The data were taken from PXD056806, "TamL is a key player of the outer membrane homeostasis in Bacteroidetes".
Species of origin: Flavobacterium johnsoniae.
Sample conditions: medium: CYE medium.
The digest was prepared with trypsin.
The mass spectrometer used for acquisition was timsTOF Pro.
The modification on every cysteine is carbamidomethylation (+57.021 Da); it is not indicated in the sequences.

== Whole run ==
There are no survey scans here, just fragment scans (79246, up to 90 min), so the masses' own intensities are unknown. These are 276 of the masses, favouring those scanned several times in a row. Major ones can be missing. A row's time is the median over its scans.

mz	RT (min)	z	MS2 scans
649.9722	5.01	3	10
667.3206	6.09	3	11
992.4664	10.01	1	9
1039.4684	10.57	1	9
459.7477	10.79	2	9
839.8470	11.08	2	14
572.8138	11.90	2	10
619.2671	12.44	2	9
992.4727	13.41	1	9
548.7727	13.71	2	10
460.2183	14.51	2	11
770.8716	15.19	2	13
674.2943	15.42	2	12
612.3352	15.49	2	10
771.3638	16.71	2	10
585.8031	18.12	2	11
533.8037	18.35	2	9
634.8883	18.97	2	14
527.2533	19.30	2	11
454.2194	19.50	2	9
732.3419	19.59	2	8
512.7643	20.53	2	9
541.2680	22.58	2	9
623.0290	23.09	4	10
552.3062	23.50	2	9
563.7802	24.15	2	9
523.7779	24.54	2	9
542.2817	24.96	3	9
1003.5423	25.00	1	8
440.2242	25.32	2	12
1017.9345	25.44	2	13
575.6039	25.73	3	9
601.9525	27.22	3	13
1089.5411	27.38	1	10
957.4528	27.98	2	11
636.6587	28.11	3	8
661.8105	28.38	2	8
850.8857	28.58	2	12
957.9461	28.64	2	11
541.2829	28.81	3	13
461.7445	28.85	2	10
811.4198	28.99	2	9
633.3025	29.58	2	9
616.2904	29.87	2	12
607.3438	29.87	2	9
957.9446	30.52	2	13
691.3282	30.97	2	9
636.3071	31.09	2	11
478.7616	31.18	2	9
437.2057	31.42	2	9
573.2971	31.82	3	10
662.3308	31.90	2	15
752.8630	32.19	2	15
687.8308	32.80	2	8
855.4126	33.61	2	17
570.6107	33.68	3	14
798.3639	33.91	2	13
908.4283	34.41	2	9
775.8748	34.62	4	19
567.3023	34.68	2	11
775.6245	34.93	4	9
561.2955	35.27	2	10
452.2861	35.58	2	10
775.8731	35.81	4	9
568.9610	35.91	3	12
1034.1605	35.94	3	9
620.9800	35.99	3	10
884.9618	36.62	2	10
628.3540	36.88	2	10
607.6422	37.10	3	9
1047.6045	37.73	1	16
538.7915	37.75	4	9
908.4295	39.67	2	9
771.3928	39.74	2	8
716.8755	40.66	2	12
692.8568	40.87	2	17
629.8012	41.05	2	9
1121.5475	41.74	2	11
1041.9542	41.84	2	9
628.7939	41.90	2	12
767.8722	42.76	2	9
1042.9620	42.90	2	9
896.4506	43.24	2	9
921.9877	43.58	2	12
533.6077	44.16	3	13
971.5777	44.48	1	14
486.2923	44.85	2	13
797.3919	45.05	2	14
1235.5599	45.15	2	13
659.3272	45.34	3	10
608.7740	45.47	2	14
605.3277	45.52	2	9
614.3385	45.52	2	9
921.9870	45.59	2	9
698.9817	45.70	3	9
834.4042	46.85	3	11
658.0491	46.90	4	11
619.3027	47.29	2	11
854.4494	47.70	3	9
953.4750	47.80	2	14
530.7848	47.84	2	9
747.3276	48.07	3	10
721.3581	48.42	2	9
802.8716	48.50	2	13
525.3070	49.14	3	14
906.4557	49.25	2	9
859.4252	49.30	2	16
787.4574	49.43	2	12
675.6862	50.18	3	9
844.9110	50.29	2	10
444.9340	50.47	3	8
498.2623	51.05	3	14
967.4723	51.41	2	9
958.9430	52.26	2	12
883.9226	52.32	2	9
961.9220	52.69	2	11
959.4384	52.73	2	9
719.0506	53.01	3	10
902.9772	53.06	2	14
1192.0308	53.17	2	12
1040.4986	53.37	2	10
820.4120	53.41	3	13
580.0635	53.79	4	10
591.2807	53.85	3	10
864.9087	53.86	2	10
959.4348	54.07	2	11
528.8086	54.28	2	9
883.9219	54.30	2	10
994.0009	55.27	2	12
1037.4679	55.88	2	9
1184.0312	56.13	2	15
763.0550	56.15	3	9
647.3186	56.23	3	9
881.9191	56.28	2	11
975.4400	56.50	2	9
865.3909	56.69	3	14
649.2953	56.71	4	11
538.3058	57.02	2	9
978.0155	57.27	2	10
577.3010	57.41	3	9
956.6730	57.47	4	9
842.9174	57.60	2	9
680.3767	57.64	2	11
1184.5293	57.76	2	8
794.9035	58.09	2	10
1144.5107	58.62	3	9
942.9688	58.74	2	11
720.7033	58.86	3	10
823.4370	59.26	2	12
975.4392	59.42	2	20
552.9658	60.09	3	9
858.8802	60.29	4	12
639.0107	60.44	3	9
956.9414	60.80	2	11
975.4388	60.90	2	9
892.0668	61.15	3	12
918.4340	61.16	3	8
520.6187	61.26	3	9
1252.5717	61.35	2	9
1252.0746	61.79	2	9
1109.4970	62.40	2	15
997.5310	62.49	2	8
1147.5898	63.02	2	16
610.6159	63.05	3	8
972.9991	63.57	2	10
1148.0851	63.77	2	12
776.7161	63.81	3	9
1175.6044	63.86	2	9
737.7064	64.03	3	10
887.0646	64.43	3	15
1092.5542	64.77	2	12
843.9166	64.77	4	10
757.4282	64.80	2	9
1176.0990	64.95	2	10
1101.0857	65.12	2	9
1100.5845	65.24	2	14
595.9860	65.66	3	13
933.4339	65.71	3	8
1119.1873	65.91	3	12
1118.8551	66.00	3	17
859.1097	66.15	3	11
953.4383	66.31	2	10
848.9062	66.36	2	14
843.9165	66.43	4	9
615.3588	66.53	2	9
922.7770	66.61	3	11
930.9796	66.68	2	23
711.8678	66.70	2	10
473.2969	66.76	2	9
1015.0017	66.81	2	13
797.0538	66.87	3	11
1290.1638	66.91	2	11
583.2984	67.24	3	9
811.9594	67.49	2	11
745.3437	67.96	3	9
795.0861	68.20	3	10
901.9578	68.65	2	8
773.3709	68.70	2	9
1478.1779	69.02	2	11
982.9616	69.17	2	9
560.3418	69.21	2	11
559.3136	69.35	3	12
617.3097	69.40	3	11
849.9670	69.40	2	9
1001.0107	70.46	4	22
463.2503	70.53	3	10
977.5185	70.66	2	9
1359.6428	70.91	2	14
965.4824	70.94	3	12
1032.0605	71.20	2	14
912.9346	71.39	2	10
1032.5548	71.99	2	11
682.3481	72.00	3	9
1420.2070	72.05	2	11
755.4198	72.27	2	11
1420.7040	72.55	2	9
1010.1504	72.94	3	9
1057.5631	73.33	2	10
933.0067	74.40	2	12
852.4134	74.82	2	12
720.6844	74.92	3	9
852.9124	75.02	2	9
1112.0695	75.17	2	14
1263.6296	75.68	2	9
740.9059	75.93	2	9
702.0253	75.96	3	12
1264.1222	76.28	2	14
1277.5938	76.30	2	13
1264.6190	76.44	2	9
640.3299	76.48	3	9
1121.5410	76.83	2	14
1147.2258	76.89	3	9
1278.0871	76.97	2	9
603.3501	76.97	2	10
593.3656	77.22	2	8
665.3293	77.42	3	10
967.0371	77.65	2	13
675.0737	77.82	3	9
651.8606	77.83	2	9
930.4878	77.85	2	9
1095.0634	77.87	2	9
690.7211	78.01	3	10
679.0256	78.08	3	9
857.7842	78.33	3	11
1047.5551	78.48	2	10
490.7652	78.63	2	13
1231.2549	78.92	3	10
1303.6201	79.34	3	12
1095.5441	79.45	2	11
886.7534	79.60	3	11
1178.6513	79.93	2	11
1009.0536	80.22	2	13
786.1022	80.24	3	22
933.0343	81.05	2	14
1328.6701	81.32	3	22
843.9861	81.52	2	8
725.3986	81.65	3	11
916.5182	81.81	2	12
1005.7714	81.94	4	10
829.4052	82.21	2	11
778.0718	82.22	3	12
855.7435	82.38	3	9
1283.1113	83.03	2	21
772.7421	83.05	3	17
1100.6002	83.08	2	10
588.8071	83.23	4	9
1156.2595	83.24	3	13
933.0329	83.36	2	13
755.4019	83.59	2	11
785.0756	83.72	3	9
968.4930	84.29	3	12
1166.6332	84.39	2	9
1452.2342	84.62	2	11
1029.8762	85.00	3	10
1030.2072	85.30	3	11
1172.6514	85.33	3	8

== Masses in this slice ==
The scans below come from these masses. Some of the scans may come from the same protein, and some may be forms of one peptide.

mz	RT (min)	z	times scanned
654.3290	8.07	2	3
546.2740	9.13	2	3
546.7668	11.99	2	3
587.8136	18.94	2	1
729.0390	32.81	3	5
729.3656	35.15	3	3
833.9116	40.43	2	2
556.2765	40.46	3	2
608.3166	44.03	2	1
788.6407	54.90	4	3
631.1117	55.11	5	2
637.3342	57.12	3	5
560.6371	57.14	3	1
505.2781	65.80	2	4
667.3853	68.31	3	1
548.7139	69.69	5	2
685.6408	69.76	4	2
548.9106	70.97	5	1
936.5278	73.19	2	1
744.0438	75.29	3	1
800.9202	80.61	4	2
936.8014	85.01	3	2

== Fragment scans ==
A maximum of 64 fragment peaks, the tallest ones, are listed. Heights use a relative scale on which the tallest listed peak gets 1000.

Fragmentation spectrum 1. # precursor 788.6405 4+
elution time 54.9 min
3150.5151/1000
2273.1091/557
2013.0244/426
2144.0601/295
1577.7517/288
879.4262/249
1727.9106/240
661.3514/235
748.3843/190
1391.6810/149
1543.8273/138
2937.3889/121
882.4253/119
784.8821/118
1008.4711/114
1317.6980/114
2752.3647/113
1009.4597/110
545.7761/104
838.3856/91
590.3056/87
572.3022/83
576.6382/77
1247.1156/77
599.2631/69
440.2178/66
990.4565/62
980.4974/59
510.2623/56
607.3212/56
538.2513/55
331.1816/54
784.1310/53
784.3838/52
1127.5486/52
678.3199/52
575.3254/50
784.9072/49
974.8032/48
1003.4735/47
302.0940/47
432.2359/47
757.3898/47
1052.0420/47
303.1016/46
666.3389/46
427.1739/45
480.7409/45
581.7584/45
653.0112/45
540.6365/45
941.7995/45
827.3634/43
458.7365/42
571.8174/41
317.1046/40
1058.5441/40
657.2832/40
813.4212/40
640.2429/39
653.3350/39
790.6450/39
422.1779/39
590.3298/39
Likeliest peptide: TIDAHHYLRPIPQGQLDGMEMSADEKAK (prob. 90%)
Source protein: Starch-binding associating with outer membrane (SAMN05444388_11738, A0A1M5VFK1)
Ion assignments:
ion	m/z
y6++	331.1816
y8++	440.2178
b5	538.2513
b9-NH3++	545.7761
y5-H2O	572.3022
b15+++	576.6382
y5	590.3056
y6	661.3514
y7	748.3843
precursor-H2O++++	784.1310
precursor-NH3++++	784.3838
b7	838.3856
y8	879.4262
y9-H2O	990.4565
y9	1008.4711
b11	1317.6980
b15	1727.9106
b18	2013.0244
b19	2144.0601
b20	2273.1091
y26	2937.3889

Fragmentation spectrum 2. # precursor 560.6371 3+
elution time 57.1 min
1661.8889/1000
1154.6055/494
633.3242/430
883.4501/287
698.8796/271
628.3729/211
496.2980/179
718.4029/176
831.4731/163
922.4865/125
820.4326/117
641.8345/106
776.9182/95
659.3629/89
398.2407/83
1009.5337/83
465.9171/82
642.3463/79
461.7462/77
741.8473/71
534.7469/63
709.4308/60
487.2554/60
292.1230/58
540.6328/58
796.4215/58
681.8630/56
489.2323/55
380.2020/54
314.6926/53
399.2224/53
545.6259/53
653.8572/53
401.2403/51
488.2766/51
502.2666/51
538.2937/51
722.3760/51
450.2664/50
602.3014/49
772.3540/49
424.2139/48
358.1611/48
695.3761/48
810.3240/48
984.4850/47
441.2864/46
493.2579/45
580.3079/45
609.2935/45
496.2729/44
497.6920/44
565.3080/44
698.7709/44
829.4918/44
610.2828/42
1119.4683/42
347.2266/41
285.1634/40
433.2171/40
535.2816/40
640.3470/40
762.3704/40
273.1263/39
Likeliest peptide: QGVIQGLTSHYAHLR (prob. 99%)
Source protein: Starch-binding associating with outer membrane (SAMN05444388_11738, A0A1M5VFK1)
Ion assignments:
ion	m/z
b4	398.2407
y12+++	465.9171
y4	496.2980
b10-H2O++	502.2666
b6-H2O	565.3080
y11-NH3++	633.3242
y11++	641.8345
y5	659.3629
y6	796.4215
y7	883.4501
y10	1154.6055

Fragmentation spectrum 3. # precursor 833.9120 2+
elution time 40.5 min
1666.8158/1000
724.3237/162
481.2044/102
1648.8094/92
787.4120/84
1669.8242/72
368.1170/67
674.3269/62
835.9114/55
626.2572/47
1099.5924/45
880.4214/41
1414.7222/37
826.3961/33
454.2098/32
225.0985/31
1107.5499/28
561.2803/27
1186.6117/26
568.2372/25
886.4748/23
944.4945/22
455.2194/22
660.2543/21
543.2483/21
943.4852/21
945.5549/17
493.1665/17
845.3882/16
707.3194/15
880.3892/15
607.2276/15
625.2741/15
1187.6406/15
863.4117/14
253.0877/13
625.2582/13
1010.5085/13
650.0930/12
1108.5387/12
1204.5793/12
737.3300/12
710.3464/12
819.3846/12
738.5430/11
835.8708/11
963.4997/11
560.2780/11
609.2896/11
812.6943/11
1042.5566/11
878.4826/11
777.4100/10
Likeliest peptide: DHDLSGVGVINPNSSR (prob. 99%)
Source protein: Starch-binding associating with outer membrane (SAMN05444388_11738, A0A1M5VFK1)
Ion assignments:
ion	m/z
a2	225.0985
b3	368.1170
b4	481.2044
y5-NH3	543.2483
y5	560.2780
b5	568.2372
b6	625.2582
y6	674.3269
b7	724.3237
y7	787.4120
b9	880.4214
y8	886.4748
y9	943.4852
y9 iso1	944.4945
y10	1042.5566
y11	1099.5924
b11	1107.5499
y12	1186.6117
b12	1204.5793
y14	1414.7222
precursor	1666.8158

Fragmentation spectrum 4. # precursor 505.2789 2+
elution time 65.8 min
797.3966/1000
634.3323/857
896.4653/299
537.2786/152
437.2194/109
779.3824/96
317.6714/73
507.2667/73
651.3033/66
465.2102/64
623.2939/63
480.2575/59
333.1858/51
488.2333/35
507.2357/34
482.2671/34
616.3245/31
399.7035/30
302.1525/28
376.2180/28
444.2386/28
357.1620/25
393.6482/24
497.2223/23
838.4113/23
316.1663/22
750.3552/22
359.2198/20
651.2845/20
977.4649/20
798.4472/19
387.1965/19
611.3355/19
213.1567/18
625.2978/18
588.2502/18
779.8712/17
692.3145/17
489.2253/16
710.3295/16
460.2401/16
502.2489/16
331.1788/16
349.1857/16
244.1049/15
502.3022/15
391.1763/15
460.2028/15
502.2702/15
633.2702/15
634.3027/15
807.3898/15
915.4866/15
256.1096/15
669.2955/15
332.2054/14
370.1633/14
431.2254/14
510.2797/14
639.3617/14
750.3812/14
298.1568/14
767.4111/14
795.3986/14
Likeliest peptide: IVYPGFWK (prob. 99%)
Source protein: Starch-binding associating with outer membrane (SAMN05444388_11738, A0A1M5VFK1)
Ion assignments:
ion	m/z
b2	213.1567
y2-NH3	316.1663
y5++	317.6714
y2	333.1858
b3	376.2180
int(GFW)	391.1763
int(YPGF)	465.2102
y3	480.2575
y4	537.2786
y5	634.3323
y6	797.3966
y7	896.4653

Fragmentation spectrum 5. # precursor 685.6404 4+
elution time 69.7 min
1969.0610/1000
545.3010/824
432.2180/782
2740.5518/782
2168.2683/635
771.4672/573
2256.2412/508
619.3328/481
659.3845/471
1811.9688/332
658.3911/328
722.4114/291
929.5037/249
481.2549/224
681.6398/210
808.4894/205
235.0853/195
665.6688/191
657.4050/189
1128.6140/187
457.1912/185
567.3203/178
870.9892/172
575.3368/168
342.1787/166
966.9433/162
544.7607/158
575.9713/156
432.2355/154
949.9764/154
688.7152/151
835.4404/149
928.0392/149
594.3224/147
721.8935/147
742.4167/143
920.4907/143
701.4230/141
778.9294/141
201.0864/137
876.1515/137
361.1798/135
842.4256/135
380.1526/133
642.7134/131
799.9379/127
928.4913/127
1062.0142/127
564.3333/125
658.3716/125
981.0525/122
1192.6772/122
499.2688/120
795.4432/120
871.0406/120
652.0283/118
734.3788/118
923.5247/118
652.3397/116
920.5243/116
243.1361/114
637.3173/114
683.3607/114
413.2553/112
Likeliest peptide: IEIKPQVDKYNINGKDIIILAEGR (prob. 99%)
Source protein: Adenosylhomocysteinase (ahcY, A5FJK3)
Ion assignments:
ion	m/z
int(AE)	201.0864
b2	243.1361
y3	361.1798
y4	432.2180
y5	545.3010
y10++	564.3333
b16+++	619.3328
y6	658.3911
y7	771.4672
y21+++	795.4432
b7	808.4894
b15++	870.9892
y23+++	876.1515
b8	923.5247
b16++	928.4913
y20++	1128.6140
y21++	1192.6772
b17	1969.0610
y20	2256.2412

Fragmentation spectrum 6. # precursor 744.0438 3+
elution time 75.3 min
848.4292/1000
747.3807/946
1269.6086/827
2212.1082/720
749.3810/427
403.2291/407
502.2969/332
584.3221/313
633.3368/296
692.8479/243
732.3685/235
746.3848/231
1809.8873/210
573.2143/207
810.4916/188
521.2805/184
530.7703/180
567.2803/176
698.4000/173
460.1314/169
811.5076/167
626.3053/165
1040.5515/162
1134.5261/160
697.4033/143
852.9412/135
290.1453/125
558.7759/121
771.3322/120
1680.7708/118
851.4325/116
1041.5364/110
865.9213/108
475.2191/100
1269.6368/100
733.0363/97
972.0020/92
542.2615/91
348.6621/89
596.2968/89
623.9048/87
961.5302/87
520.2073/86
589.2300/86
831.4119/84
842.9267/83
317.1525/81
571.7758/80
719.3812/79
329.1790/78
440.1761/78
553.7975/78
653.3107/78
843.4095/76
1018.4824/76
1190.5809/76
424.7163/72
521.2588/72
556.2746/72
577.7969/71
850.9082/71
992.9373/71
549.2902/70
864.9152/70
Likeliest peptide: KPLNMILDDGGDLTNMVIDR (prob. 99%)
Source protein: Adenosylhomocysteinase (ahcY, A5FJK3)
Ion assignments:
ion	m/z
y2	290.1453
int(LTN)	329.1790
y3	403.2291
y7++	424.7163
y4	502.2969
b10++	549.2902
y10-NH3++	558.7759
y10++	567.2803
b11++	577.7969
b5	584.3221
b12-H2O++	626.3053
y5	633.3368
y12++	653.3107
b6	697.4033
y6	747.3807
b7	810.4916
y7	848.4292
b16++	864.9152
b9	1040.5515
y11	1190.5809
b12	1269.6086
b17-H2O	1809.8873

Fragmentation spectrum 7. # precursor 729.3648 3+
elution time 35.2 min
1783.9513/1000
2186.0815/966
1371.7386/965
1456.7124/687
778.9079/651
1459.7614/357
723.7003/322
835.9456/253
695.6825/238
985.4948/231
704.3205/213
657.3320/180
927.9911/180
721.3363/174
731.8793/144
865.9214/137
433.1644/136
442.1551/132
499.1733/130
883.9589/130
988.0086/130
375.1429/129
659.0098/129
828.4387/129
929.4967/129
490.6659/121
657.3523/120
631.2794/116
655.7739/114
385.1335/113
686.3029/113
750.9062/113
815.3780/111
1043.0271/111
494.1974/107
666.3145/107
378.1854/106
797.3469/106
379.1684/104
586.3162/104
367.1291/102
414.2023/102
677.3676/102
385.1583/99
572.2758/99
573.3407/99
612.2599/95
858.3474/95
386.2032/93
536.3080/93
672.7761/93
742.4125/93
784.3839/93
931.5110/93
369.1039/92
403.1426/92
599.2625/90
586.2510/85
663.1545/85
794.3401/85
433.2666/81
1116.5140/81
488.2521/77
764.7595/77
Likeliest peptide: TDN[+0.9840]AGGLGQPNAASTRPYPVAK (prob. 90%)
Source protein: Starch-binding associating with outer membrane (SAMN05444388_11738, A0A1M5VFK1)
Ion assignments:
ion	m/z
b4-H2O	385.1335
b4	403.1426
b5-H2O	442.1551
b6-H2O	499.1733
y10-H2O++	536.3080
b7-H2O	612.2599
y6-NH3	657.3523
y13-H2O++	677.3676
y21+++	695.6825
precursor-NH3+++	723.7003
y15++	778.9079
b9-H2O	797.3469
y18-NH3++	883.9589
y19++	927.9911
y20++	985.4948
y21++	1043.0271
y13	1371.7386
y18	1783.9513
precursor	2186.0815

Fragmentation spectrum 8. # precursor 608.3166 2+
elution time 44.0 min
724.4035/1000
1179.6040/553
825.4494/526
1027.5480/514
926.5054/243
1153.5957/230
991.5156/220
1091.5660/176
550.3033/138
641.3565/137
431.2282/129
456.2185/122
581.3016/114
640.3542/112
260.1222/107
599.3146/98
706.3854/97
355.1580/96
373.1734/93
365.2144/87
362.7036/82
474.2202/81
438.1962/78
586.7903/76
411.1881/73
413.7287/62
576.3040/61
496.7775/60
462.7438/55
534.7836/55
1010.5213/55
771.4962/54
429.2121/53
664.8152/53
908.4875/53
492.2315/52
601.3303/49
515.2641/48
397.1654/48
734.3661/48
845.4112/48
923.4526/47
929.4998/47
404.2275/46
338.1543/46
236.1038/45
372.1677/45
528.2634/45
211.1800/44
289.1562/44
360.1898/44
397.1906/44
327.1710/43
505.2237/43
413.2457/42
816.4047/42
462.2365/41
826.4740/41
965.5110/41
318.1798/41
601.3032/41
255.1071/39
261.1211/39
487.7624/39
Likeliest peptide: STTTTPYVAFK (prob. 99%)
Source protein: Adenosylhomocysteinase (ahcY, A5FJK3)
Ion assignments:
ion	m/z
int(PY)	261.1211
int(VAF)	318.1798
int(PYV)	360.1898
y6++	362.7036
y3	365.2144
b4-H2O	373.1734
y7-H2O++	404.2275
int(PYVA)	431.2282
b5-H2O	474.2202
b5	492.2315
precursor-H2O++	599.3146
y6	724.4035
y7	825.4494
y8-H2O	908.4875
y8	926.5054
y9-NH3	1010.5213
y9	1027.5480

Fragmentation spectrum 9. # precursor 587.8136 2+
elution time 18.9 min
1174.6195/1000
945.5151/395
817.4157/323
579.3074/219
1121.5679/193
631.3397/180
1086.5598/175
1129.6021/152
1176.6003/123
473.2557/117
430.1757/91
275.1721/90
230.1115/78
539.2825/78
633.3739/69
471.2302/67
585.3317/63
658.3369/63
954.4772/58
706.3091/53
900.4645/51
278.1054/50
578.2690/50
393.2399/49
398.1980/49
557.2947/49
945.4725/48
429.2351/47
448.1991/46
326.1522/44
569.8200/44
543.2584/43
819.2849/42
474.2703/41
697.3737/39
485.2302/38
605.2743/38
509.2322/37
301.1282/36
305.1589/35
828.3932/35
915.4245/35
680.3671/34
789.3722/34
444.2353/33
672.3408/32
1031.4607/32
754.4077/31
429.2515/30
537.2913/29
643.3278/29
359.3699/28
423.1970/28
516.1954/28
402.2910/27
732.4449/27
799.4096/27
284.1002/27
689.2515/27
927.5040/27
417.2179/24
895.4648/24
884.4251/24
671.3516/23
Likeliest peptide: TQKWNEIAGK (prob. 99%)
Source protein: Starch-binding associating with outer membrane (SAMN05444388_11738, A0A1M5VFK1)
Ion assignments:
ion	m/z
b2	230.1115
y3	275.1721
y8++	473.2557
y9++	537.2913
int(WNEI)	543.2584
precursor-NH3++	579.3074
y6	631.3397
b5	658.3369
y7-H2O	799.4096
y7	817.4157
b7	900.4645
y8-H2O	927.5040
y8	945.5151
b8-NH3	954.4772
precursor	1174.6195

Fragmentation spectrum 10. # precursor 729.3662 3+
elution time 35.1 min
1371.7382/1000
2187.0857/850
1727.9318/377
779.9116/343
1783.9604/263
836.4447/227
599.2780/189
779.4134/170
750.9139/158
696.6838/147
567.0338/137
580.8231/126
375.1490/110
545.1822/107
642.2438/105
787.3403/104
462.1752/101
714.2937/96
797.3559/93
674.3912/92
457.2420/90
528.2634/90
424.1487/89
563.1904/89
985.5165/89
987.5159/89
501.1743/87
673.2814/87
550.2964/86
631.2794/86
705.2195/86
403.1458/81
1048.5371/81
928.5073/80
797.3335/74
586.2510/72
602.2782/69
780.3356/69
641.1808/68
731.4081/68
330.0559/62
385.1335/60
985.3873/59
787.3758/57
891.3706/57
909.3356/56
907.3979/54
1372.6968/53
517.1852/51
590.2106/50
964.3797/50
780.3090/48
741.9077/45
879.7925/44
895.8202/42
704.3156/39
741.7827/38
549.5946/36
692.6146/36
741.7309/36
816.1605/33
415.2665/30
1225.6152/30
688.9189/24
The same precursor as scan 7 and at about the same time. Recurring here: scan 7's b4, y13, y18 and y20++.
Likeliest peptide: TDN[+0.9840]AGGLGQPNAASTRPYPVAK (prob. 70%)
Source protein: Starch-binding associating with outer membrane (SAMN05444388_11738, A0A1M5VFK1), if the peptide is right
Ion assignments:
ion	m/z
a4	375.1490
b4-H2O	385.1335
b4	403.1458
int(PYPV)	457.2420
b6	517.1852
y11++	580.8231
y6	674.3912
b9-H2O	797.3335
y20++	985.5165
y13	1371.7382
y18	1783.9604

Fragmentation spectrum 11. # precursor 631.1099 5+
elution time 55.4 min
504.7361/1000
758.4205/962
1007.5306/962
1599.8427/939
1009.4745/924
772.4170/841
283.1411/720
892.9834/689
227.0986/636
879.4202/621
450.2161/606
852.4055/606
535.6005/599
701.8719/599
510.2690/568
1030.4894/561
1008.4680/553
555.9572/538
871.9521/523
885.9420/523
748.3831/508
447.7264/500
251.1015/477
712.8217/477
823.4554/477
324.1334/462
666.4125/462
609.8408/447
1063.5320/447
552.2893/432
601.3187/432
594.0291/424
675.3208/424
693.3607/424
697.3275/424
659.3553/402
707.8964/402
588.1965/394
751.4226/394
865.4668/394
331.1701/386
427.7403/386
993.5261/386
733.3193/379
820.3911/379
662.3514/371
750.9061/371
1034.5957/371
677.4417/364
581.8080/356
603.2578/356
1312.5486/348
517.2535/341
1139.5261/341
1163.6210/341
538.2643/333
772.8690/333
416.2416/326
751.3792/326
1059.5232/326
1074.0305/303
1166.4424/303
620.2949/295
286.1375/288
The same neutral mass as scan 1, in a different charge state and at about the same time. Recurring here: that scan's b5, y7, y8 and y9.
Likeliest peptide: TIDAHHYLRPIPQGQLDGMEMSADEKAK (prob. 90%)
Source protein: Starch-binding associating with outer membrane (SAMN05444388_11738, A0A1M5VFK1)
Ion assignments:
ion	m/z
int(PQG)	283.1411
int(LDG)	286.1375
y9++	504.7361
a5	510.2690
b5	538.2643
b11++	659.3553
b6	675.3208
y13++	712.8217
y7	748.3831
y8	879.4202
y9	1008.4680
b19-H2O++	1063.5320
b14	1599.8427

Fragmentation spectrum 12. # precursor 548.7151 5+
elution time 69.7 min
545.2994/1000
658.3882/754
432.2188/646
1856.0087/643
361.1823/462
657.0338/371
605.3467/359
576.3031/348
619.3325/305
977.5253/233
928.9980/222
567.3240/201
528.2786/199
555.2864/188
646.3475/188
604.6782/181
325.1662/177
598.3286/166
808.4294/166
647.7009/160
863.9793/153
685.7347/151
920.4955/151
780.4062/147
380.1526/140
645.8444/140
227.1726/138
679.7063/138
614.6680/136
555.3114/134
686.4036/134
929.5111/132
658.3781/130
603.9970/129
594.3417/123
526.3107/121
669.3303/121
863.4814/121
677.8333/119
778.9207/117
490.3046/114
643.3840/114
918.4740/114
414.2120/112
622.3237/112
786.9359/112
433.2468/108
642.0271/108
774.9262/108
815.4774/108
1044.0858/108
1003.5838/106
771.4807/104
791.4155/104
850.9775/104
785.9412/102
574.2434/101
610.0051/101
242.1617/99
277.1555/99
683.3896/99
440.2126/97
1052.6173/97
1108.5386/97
The same neutral mass as scan 5, in a different charge state and at about the same time. The peaks in common include scan 5's b16+++, y3, y4, y5, y6 and y7.
Likeliest peptide: IEIKPQVDKYNINGKDIIILAEGR (prob. 90%)
Source protein: Adenosylhomocysteinase (ahcY, A5FJK3)
Ion assignments:
ion	m/z
y3	361.1823
y4-H2O	414.2120
y4	432.2188
int(PQVD)	440.2126
b9++	526.3107
y5-NH3	528.2786
y5	545.2994
b16+++	619.3325
b17+++	657.0338
y6	658.3882
y7	771.4807
b16	1856.0087

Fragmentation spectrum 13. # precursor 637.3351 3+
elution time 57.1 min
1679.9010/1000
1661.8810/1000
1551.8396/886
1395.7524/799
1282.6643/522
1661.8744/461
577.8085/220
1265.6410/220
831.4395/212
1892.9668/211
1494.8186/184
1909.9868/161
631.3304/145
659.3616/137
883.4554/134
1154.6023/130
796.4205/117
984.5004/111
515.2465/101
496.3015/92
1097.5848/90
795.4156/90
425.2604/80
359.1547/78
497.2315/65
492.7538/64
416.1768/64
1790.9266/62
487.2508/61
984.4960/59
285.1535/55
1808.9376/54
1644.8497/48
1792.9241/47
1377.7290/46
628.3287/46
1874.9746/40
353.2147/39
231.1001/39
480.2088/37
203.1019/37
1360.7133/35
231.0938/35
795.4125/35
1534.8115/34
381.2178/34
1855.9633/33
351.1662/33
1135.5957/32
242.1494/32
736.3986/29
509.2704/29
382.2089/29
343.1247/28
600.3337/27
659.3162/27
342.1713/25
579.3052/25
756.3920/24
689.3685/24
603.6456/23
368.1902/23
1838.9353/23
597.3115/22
Against scan 2, the neutral mass is about 230.09 Da heavier. Shared peaks include that scan's y4, y5, y6, y7 and y10. Moved by the same mass: scan 2's b4 to 628.3287 (b6 here).
Likeliest peptide: TEQGVIQGLTSHYAHLR (prob. 99%)
Source protein: Starch-binding associating with outer membrane (SAMN05444388_11738, A0A1M5VFK1)
Ion assignments:
ion	m/z
a2	203.1019
b2	231.1001
int(IQ)	242.1494
int(QGV)	285.1535
b3	359.1547
b4	416.1768
y3	425.2604
a5	487.2508
y8++	492.7538
y4	496.3015
b5-H2O	497.2315
b5	515.2465
y10++	577.8085
a6	600.3337
b6	628.3287
precursor-H2O+++	631.3304
y5	659.3616
y12-H2O++	689.3685
b7	756.3920
y6	796.4205
y15-H2O++	831.4395
y7	883.4554
y8	984.5004
y9	1097.5848
y10	1154.6023
y11-NH3	1265.6410
y11	1282.6643
y12-H2O	1377.7290
y12	1395.7524
y13	1494.8186
y14-NH3	1534.8115
y14	1551.8396
y15-H2O	1661.8810
y15	1679.9010
y16-H2O	1790.9266
y16	1808.9376
precursor	1909.9868

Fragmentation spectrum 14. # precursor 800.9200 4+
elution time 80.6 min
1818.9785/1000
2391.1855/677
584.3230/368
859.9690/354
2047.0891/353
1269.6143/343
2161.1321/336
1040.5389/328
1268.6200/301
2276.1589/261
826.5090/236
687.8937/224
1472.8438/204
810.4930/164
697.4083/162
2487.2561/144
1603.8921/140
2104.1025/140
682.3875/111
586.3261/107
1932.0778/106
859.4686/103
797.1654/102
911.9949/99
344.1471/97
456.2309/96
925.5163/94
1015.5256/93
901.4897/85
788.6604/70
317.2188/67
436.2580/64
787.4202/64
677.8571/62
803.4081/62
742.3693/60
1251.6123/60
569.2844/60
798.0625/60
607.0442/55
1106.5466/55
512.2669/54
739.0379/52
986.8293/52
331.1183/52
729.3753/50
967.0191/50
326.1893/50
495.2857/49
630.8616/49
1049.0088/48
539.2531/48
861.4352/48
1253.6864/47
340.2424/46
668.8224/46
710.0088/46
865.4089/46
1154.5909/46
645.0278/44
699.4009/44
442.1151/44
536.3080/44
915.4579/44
Compared with scan 6, the neutral mass is about 970.54 Da heavier. Shared peaks include scan 6's b5, b6, b7, b9 and b12. Shifted by that mass: that scan's y4 to 1472.8438 (y13 here), y5 to 1603.8921 (y14 here), y7 to 1818.9785 (y16 here), y11 to 2161.1321 (y20 here).
Likeliest peptide: KPLNMILDDGGDLTNMVIDRYPELVAGIK (prob. 99%)
Source protein: Adenosylhomocysteinase (ahcY, A5FJK3)
Ion assignments:
ion	m/z
y3	317.2188
int(LDD)	344.1471
b4-NH3	436.2580
int(PLNM)	456.2309
y9++	495.2857
b9-NH3++	512.2669
b11-NH3++	569.2844
b5	584.3230
y11++	630.8616
b6	697.4083
b14++	742.3693
b7	810.4930
y8	826.5090
y15++	859.4686
y16-NH3++	901.4897
b8	925.5163
y18-NH3++	1015.5256
b9	1040.5389
b20++	1106.5466
b11	1154.5909
b12-H2O	1251.6123
b12	1269.6143
y13	1472.8438
y14	1603.8921
y16	1818.9785
y17	1932.0778
y18	2047.0891
y19	2104.1025
y20	2161.1321
y21	2276.1589
y22	2391.1855
y23-NH3	2487.2561

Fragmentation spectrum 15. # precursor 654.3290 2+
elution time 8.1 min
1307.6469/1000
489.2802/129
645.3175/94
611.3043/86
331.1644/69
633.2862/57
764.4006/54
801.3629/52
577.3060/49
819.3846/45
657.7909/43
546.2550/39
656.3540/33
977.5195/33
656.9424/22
Likeliest peptide: SKN[+0.9840]GSASVSSVQR (prob. 60%)
Source protein: Starch-binding associating with outer membrane (SAMN05444388_11738, A0A1M5VFK1), if the peptide is right
Ion assignments:
ion	m/z
b3	331.1644
y4	489.2802
b6	546.2550
b7	633.2862
precursor-H2O++	645.3175
b9-H2O	801.3629
b9	819.3846
y10	977.5195

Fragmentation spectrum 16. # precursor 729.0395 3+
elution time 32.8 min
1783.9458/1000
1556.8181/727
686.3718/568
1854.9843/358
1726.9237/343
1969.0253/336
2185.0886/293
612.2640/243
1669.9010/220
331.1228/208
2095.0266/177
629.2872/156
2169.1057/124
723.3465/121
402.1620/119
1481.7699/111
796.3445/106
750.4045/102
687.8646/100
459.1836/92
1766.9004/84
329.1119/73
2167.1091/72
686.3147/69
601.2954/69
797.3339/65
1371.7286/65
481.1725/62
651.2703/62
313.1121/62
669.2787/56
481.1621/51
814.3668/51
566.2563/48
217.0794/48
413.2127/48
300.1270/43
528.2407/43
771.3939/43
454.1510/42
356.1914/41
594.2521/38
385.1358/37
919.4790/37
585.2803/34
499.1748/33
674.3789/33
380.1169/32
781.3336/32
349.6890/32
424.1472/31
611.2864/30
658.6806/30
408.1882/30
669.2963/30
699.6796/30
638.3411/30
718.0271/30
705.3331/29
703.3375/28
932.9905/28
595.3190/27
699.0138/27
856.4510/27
Relative to scan 7, the neutral mass is about 0.98 Da lighter. Recurring here: that scan's y13 and y18. Shifted by that mass: that scan's b4 to 402.1620.
Likeliest peptide: TDNAGGLGQPNAASTRPYPVAK (prob. 90%)
Source protein: Starch-binding associating with outer membrane (SAMN05444388_11738, A0A1M5VFK1)
Ion assignments:
ion	m/z
b2	217.0794
b3-H2O	313.1121
b3	331.1228
int(GLGQ)	356.1914
b4-NH3	385.1358
b4	402.1620
b5	459.1836
b6-NH3	499.1748
a7	601.2954
b7-NH3	612.2640
b7	629.2872
b8-NH3	669.2787
b8	686.3147
y13++	686.3718
y14++	750.4045
b9	814.3668
y19-NH3++	919.4790
y13	1371.7286
y15	1556.8181
y16	1669.9010
y17	1726.9237
y18	1783.9458
y19	1854.9843
y20	1969.0253
precursor	2185.0886

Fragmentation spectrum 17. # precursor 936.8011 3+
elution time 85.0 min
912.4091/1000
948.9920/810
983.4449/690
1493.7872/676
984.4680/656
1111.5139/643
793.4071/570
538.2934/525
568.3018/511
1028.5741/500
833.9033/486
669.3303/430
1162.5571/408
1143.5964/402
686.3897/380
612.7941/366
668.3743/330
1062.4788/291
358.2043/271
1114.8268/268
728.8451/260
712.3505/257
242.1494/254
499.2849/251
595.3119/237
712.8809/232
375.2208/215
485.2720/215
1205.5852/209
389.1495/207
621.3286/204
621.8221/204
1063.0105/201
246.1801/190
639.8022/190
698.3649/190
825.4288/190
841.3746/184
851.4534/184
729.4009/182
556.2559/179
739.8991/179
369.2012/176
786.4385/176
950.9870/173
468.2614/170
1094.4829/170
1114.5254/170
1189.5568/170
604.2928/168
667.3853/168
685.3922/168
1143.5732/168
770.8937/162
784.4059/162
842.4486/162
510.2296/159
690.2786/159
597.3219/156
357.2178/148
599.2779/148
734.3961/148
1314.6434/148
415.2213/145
Likeliest peptide: GAGSIVTVTEIDPICALQAAMDGYEVK (prob. 99%)
Source protein: Adenosylhomocysteinase (ahcY, A5FJK3)
Ion assignments:
ion	m/z
int(LQ)	242.1494
y2	246.1801
y3-H2O	357.2178
y3-NH3	358.2043
y3	375.2208
int(AAMD)	389.1495
b6	485.2720
y4	538.2934
y10++	556.2559
b7-H2O	568.3018
y5	595.3119
y11-NH3++	604.2928
y11++	612.7941
y12-NH3++	639.8022
b8-H2O	667.3853
b8	685.3922
b9	786.4385
y7	841.3746
y8	912.4091
y9	983.4449
b11	1028.5741
y10-NH3	1094.4829
y10	1111.5139
b12	1143.5964
y21++	1162.5571

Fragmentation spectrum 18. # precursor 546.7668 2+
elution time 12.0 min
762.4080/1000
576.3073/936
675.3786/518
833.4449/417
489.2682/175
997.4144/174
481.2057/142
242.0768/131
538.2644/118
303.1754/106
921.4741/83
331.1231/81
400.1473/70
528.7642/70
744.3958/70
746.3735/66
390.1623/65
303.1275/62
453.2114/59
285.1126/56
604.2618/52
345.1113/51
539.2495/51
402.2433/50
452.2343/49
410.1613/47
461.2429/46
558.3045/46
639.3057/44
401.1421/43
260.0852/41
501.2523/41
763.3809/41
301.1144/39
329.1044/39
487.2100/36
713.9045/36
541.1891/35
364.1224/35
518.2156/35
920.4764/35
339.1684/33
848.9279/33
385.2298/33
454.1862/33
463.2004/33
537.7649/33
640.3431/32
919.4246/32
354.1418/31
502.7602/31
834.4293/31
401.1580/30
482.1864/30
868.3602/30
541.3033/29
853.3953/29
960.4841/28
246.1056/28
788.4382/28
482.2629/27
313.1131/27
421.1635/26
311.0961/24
Likeliest peptide: N[+0.9840]GSASVSSVQR (prob. 98%)
Source protein: Starch-binding associating with outer membrane (SAMN05444388_11738, A0A1M5VFK1)
Ion assignments:
ion	m/z
b3-H2O	242.0768
int(SAS)	246.1056
b3	260.0852
a4	303.1275
y2	303.1754
b4-H2O	313.1131
b4	331.1231
b5-H2O	400.1473
y3	402.2433
precursor-H2O++	537.7649
y5	576.3073
b7	604.2618
y6	675.3786
y7-H2O	744.3958
y7	762.4080
y8	833.4449
y9	920.4764

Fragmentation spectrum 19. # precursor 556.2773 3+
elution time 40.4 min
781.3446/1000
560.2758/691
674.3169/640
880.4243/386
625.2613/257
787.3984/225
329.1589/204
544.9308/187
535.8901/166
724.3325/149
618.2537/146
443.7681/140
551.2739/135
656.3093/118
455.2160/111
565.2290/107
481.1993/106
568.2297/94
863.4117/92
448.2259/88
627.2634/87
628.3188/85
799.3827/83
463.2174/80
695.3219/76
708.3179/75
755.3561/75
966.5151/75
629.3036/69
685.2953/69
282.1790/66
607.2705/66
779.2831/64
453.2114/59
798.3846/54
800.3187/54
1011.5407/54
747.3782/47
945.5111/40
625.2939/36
The same neutral mass as scan 3, in a different charge state and at about the same time. Recurring here: scan 3's b4, b5, b6, b7, b9, y5, y6 and y7.
Likeliest peptide: DHDLSGVGVINPNSSR (prob. 99%)
Source protein: Starch-binding associating with outer membrane (SAMN05444388_11738, A0A1M5VFK1)
Ion assignments:
ion	m/z
y4	463.2174
b4	481.1993
y5	560.2758
b5	568.2297
b6	625.2613
y6-H2O	656.3093
y6	674.3169
b7	724.3325
b8	781.3446
y7	787.3984
b9	880.4243

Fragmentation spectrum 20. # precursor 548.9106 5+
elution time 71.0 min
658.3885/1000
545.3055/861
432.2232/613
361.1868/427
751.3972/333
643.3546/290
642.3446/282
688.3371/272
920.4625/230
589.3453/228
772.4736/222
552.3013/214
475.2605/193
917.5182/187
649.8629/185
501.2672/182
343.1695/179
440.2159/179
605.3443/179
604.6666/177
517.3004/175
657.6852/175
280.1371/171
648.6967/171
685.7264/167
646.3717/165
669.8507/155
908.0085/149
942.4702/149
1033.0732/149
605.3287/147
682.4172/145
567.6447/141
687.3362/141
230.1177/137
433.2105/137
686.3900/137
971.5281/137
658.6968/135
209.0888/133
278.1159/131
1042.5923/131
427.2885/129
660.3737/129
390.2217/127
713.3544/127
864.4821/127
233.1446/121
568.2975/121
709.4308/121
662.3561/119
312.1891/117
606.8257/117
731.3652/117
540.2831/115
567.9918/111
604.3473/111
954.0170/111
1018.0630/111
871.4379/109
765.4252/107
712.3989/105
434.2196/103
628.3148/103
Likeliest peptide: IEIKPQVDKYNIN[+0.9840]GKDIIILAEGR (prob. 45%); alternatively IEIKPQVDKYN[+0.9840]INGKDIIILAEGR (prob. 10%)
These differ only in where the modification sits.
Source protein: Adenosylhomocysteinase (ahcY, A5FJK3), if the peptide is right
Ion assignments for the leading candidate:
ion	m/z
y3-H2O	343.1695
y3	361.1868
y4	432.2232
int(PQVD)	440.2159
b9-H2O++	517.3004
y5	545.3055
y6	658.3885
b6	709.4308
b12-H2O++	712.3989
b18-H2O++	1033.0732

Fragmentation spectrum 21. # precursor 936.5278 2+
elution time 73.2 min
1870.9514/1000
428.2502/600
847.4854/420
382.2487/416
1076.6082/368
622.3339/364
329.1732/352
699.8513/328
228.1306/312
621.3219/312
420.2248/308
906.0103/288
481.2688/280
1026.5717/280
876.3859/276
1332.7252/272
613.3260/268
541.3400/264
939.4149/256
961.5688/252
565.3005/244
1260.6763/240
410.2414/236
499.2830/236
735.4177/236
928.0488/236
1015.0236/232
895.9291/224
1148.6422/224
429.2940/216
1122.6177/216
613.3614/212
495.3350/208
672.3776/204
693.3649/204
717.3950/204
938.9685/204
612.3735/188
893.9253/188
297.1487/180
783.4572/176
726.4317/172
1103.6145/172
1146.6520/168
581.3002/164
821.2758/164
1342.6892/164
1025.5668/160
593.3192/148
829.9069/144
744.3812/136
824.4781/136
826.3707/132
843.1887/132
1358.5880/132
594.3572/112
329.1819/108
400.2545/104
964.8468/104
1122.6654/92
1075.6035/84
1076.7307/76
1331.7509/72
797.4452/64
Likeliest peptide: LNTVIANADIIITTTGNK (prob. 99%)
Source protein: Adenosylhomocysteinase (ahcY, A5FJK3)
Ion assignments:
ion	m/z
b2	228.1306
b3	329.1819
a4	400.2545
b4-H2O	410.2414
b4	428.2502
b5	541.3400
y11-NH3++	565.3005
b6-H2O	594.3572
b6	612.3735
y6	621.3219
y12-NH3++	622.3339
b8	797.4452
y8	847.4854
b10	1025.5668
y10	1075.6035
y11	1146.6520
y12	1260.6763

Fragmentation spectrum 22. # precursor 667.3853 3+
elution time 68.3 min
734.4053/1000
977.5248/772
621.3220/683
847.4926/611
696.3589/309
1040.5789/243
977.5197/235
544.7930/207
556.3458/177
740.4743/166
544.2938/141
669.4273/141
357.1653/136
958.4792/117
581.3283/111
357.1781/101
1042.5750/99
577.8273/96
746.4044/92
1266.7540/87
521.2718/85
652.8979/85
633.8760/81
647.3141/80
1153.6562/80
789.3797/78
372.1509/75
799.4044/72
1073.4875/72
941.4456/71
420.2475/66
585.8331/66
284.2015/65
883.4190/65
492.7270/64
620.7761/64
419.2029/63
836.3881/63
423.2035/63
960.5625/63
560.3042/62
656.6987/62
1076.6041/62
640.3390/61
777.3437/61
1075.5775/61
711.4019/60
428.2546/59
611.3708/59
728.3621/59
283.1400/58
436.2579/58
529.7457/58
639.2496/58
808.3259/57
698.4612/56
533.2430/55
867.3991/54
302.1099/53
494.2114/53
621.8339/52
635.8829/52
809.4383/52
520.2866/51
Relative to scan 21, the neutral mass is about 128.09 Da heavier. Shared peaks include scan 21's y6 and y8. Moved by the same mass: that scan's b4 to 556.3458 (b5 here), b5 to 669.4273 (b6 here), b6 to 740.4743 (b7 here), b10 to 1153.6562 (b11 here).
Likeliest peptide: KLNTVIANADIIITTTGNK (prob. 90%)
Source protein: Adenosylhomocysteinase (ahcY, A5FJK3)
Ion assignments:
ion	m/z
int(ANAD)	372.1509
int(LNTV)	428.2546
b5	556.3458
y6	621.3220
y12-H2O++	621.8339
b12++	633.8760
b6	669.4273
y7	734.4053
b7	740.4743
y8	847.4926
y9	960.5625
b10	1040.5789
b11	1153.6562
b12	1266.7540

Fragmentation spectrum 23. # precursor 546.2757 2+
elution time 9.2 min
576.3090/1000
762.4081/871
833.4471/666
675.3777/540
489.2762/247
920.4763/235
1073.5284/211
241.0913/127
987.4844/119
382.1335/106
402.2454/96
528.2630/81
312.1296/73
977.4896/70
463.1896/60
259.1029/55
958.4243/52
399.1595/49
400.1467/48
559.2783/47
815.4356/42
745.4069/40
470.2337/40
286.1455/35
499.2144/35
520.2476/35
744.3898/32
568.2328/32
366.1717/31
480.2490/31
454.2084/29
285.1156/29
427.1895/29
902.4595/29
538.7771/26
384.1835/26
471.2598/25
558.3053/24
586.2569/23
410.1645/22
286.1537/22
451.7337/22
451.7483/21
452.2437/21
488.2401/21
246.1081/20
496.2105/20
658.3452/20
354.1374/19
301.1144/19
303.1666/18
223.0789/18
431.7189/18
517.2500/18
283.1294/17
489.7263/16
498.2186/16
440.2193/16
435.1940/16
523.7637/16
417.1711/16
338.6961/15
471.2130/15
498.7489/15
Against scan 18, the neutral mass is about 0.98 Da lighter. Recurring here: scan 18's y3, y5, y6, y7, y8 and y9. Shifted by that mass: scan 18's b3 to 259.1029.
Likeliest peptide: NGSASVSSVQR (prob. 99%)
Source protein: Starch-binding associating with outer membrane (SAMN05444388_11738, A0A1M5VFK1)
Ion assignments:
ion	m/z
b3-H2O	241.0913
int(SAS)	246.1081
b3	259.1029
y2-NH3	286.1537
b4-H2O	312.1296
b5-H2O	399.1595
b5-NH3	400.1467
y3	402.2454
b5	417.1711
y9-H2O++	451.7337
y10-H2O++	480.2490
y4	489.2762
b6-NH3	499.2144
y5-NH3	559.2783
y5	576.3090
y6-NH3	658.3452
y6	675.3777
y7	762.4081
y8-H2O	815.4356
y8	833.4471
y9-H2O	902.4595
y9	920.4763
y10	977.4896

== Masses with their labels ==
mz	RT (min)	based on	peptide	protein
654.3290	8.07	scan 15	SKN[+0.9840]GSASVSSVQR (uncertain)	Starch-binding associating with outer membrane (A0A1M5VFK1), if the peptide is right
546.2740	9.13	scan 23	NGSASVSSVQR	Starch-binding associating with outer membrane (A0A1M5VFK1)
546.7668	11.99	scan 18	N[+0.9840]GSASVSSVQR	Starch-binding associating with outer membrane (A0A1M5VFK1)
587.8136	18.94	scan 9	TQKWNEIAGK	Starch-binding associating with outer membrane (A0A1M5VFK1)
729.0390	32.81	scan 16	TDNAGGLGQPNAASTRPYPVAK	Starch-binding associating with outer membrane (A0A1M5VFK1)
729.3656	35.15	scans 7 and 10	TDN[+0.9840]AGGLGQPNAASTRPYPVAK	Starch-binding associating with outer membrane (A0A1M5VFK1)
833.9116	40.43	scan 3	DHDLSGVGVINPNSSR	Starch-binding associating with outer membrane (A0A1M5VFK1)
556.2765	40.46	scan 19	DHDLSGVGVINPNSSR	Starch-binding associating with outer membrane (A0A1M5VFK1)
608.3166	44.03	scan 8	STTTTPYVAFK	ahcY
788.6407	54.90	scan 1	TIDAHHYLRPIPQGQLDGMEMSADEKAK	Starch-binding associating with outer membrane (A0A1M5VFK1)
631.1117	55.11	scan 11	TIDAHHYLRPIPQGQLDGMEMSADEKAK	Starch-binding associating with outer membrane (A0A1M5VFK1)
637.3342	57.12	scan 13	TEQGVIQGLTSHYAHLR	Starch-binding associating with outer membrane (A0A1M5VFK1)
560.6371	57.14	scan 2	QGVIQGLTSHYAHLR	Starch-binding associating with outer membrane (A0A1M5VFK1)
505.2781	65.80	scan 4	IVYPGFWK	Starch-binding associating with outer membrane (A0A1M5VFK1)
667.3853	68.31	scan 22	KLNTVIANADIIITTTGNK	ahcY
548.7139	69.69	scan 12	IEIKPQVDKYNINGKDIIILAEGR	ahcY
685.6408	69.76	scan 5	IEIKPQVDKYNINGKDIIILAEGR	ahcY
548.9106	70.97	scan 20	IEIKPQVDKYNIN[+0.9840]GKDIIILAEGR (only a guess)	ahcY, if the peptide is right
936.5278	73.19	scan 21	LNTVIANADIIITTTGNK	ahcY
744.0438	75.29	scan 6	KPLNMILDDGGDLTNMVIDR	ahcY
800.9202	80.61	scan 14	KPLNMILDDGGDLTNMVIDRYPELVAGIK	ahcY
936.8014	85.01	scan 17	GAGSIVTVTEIDPICALQAAMDGYEVK	ahcY

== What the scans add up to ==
- Scans 1, 2, 3, 4, 7, 9, 11, 13, 16, 18, 19 and 23: 8 peptides of Starch-binding associating with outer membrane (SAMN05444388_11738, A0A1M5VFK1). These scans cover residues 41-57, 88-103, 337-347, 463-470, 476-497, 585-594 and 613-640 of its 646 residues. Scans 10 and 15 may belong here too.
- Scans 5, 6, 8, 12, 14, 17, 21 and 22: 7 peptides of Adenosylhomocysteinase (ahcY, A5FJK3). These scans cover residues 2-12, 129-157, 240-285 and 326-349 of its 438 residues. Scan 20 may belong here too.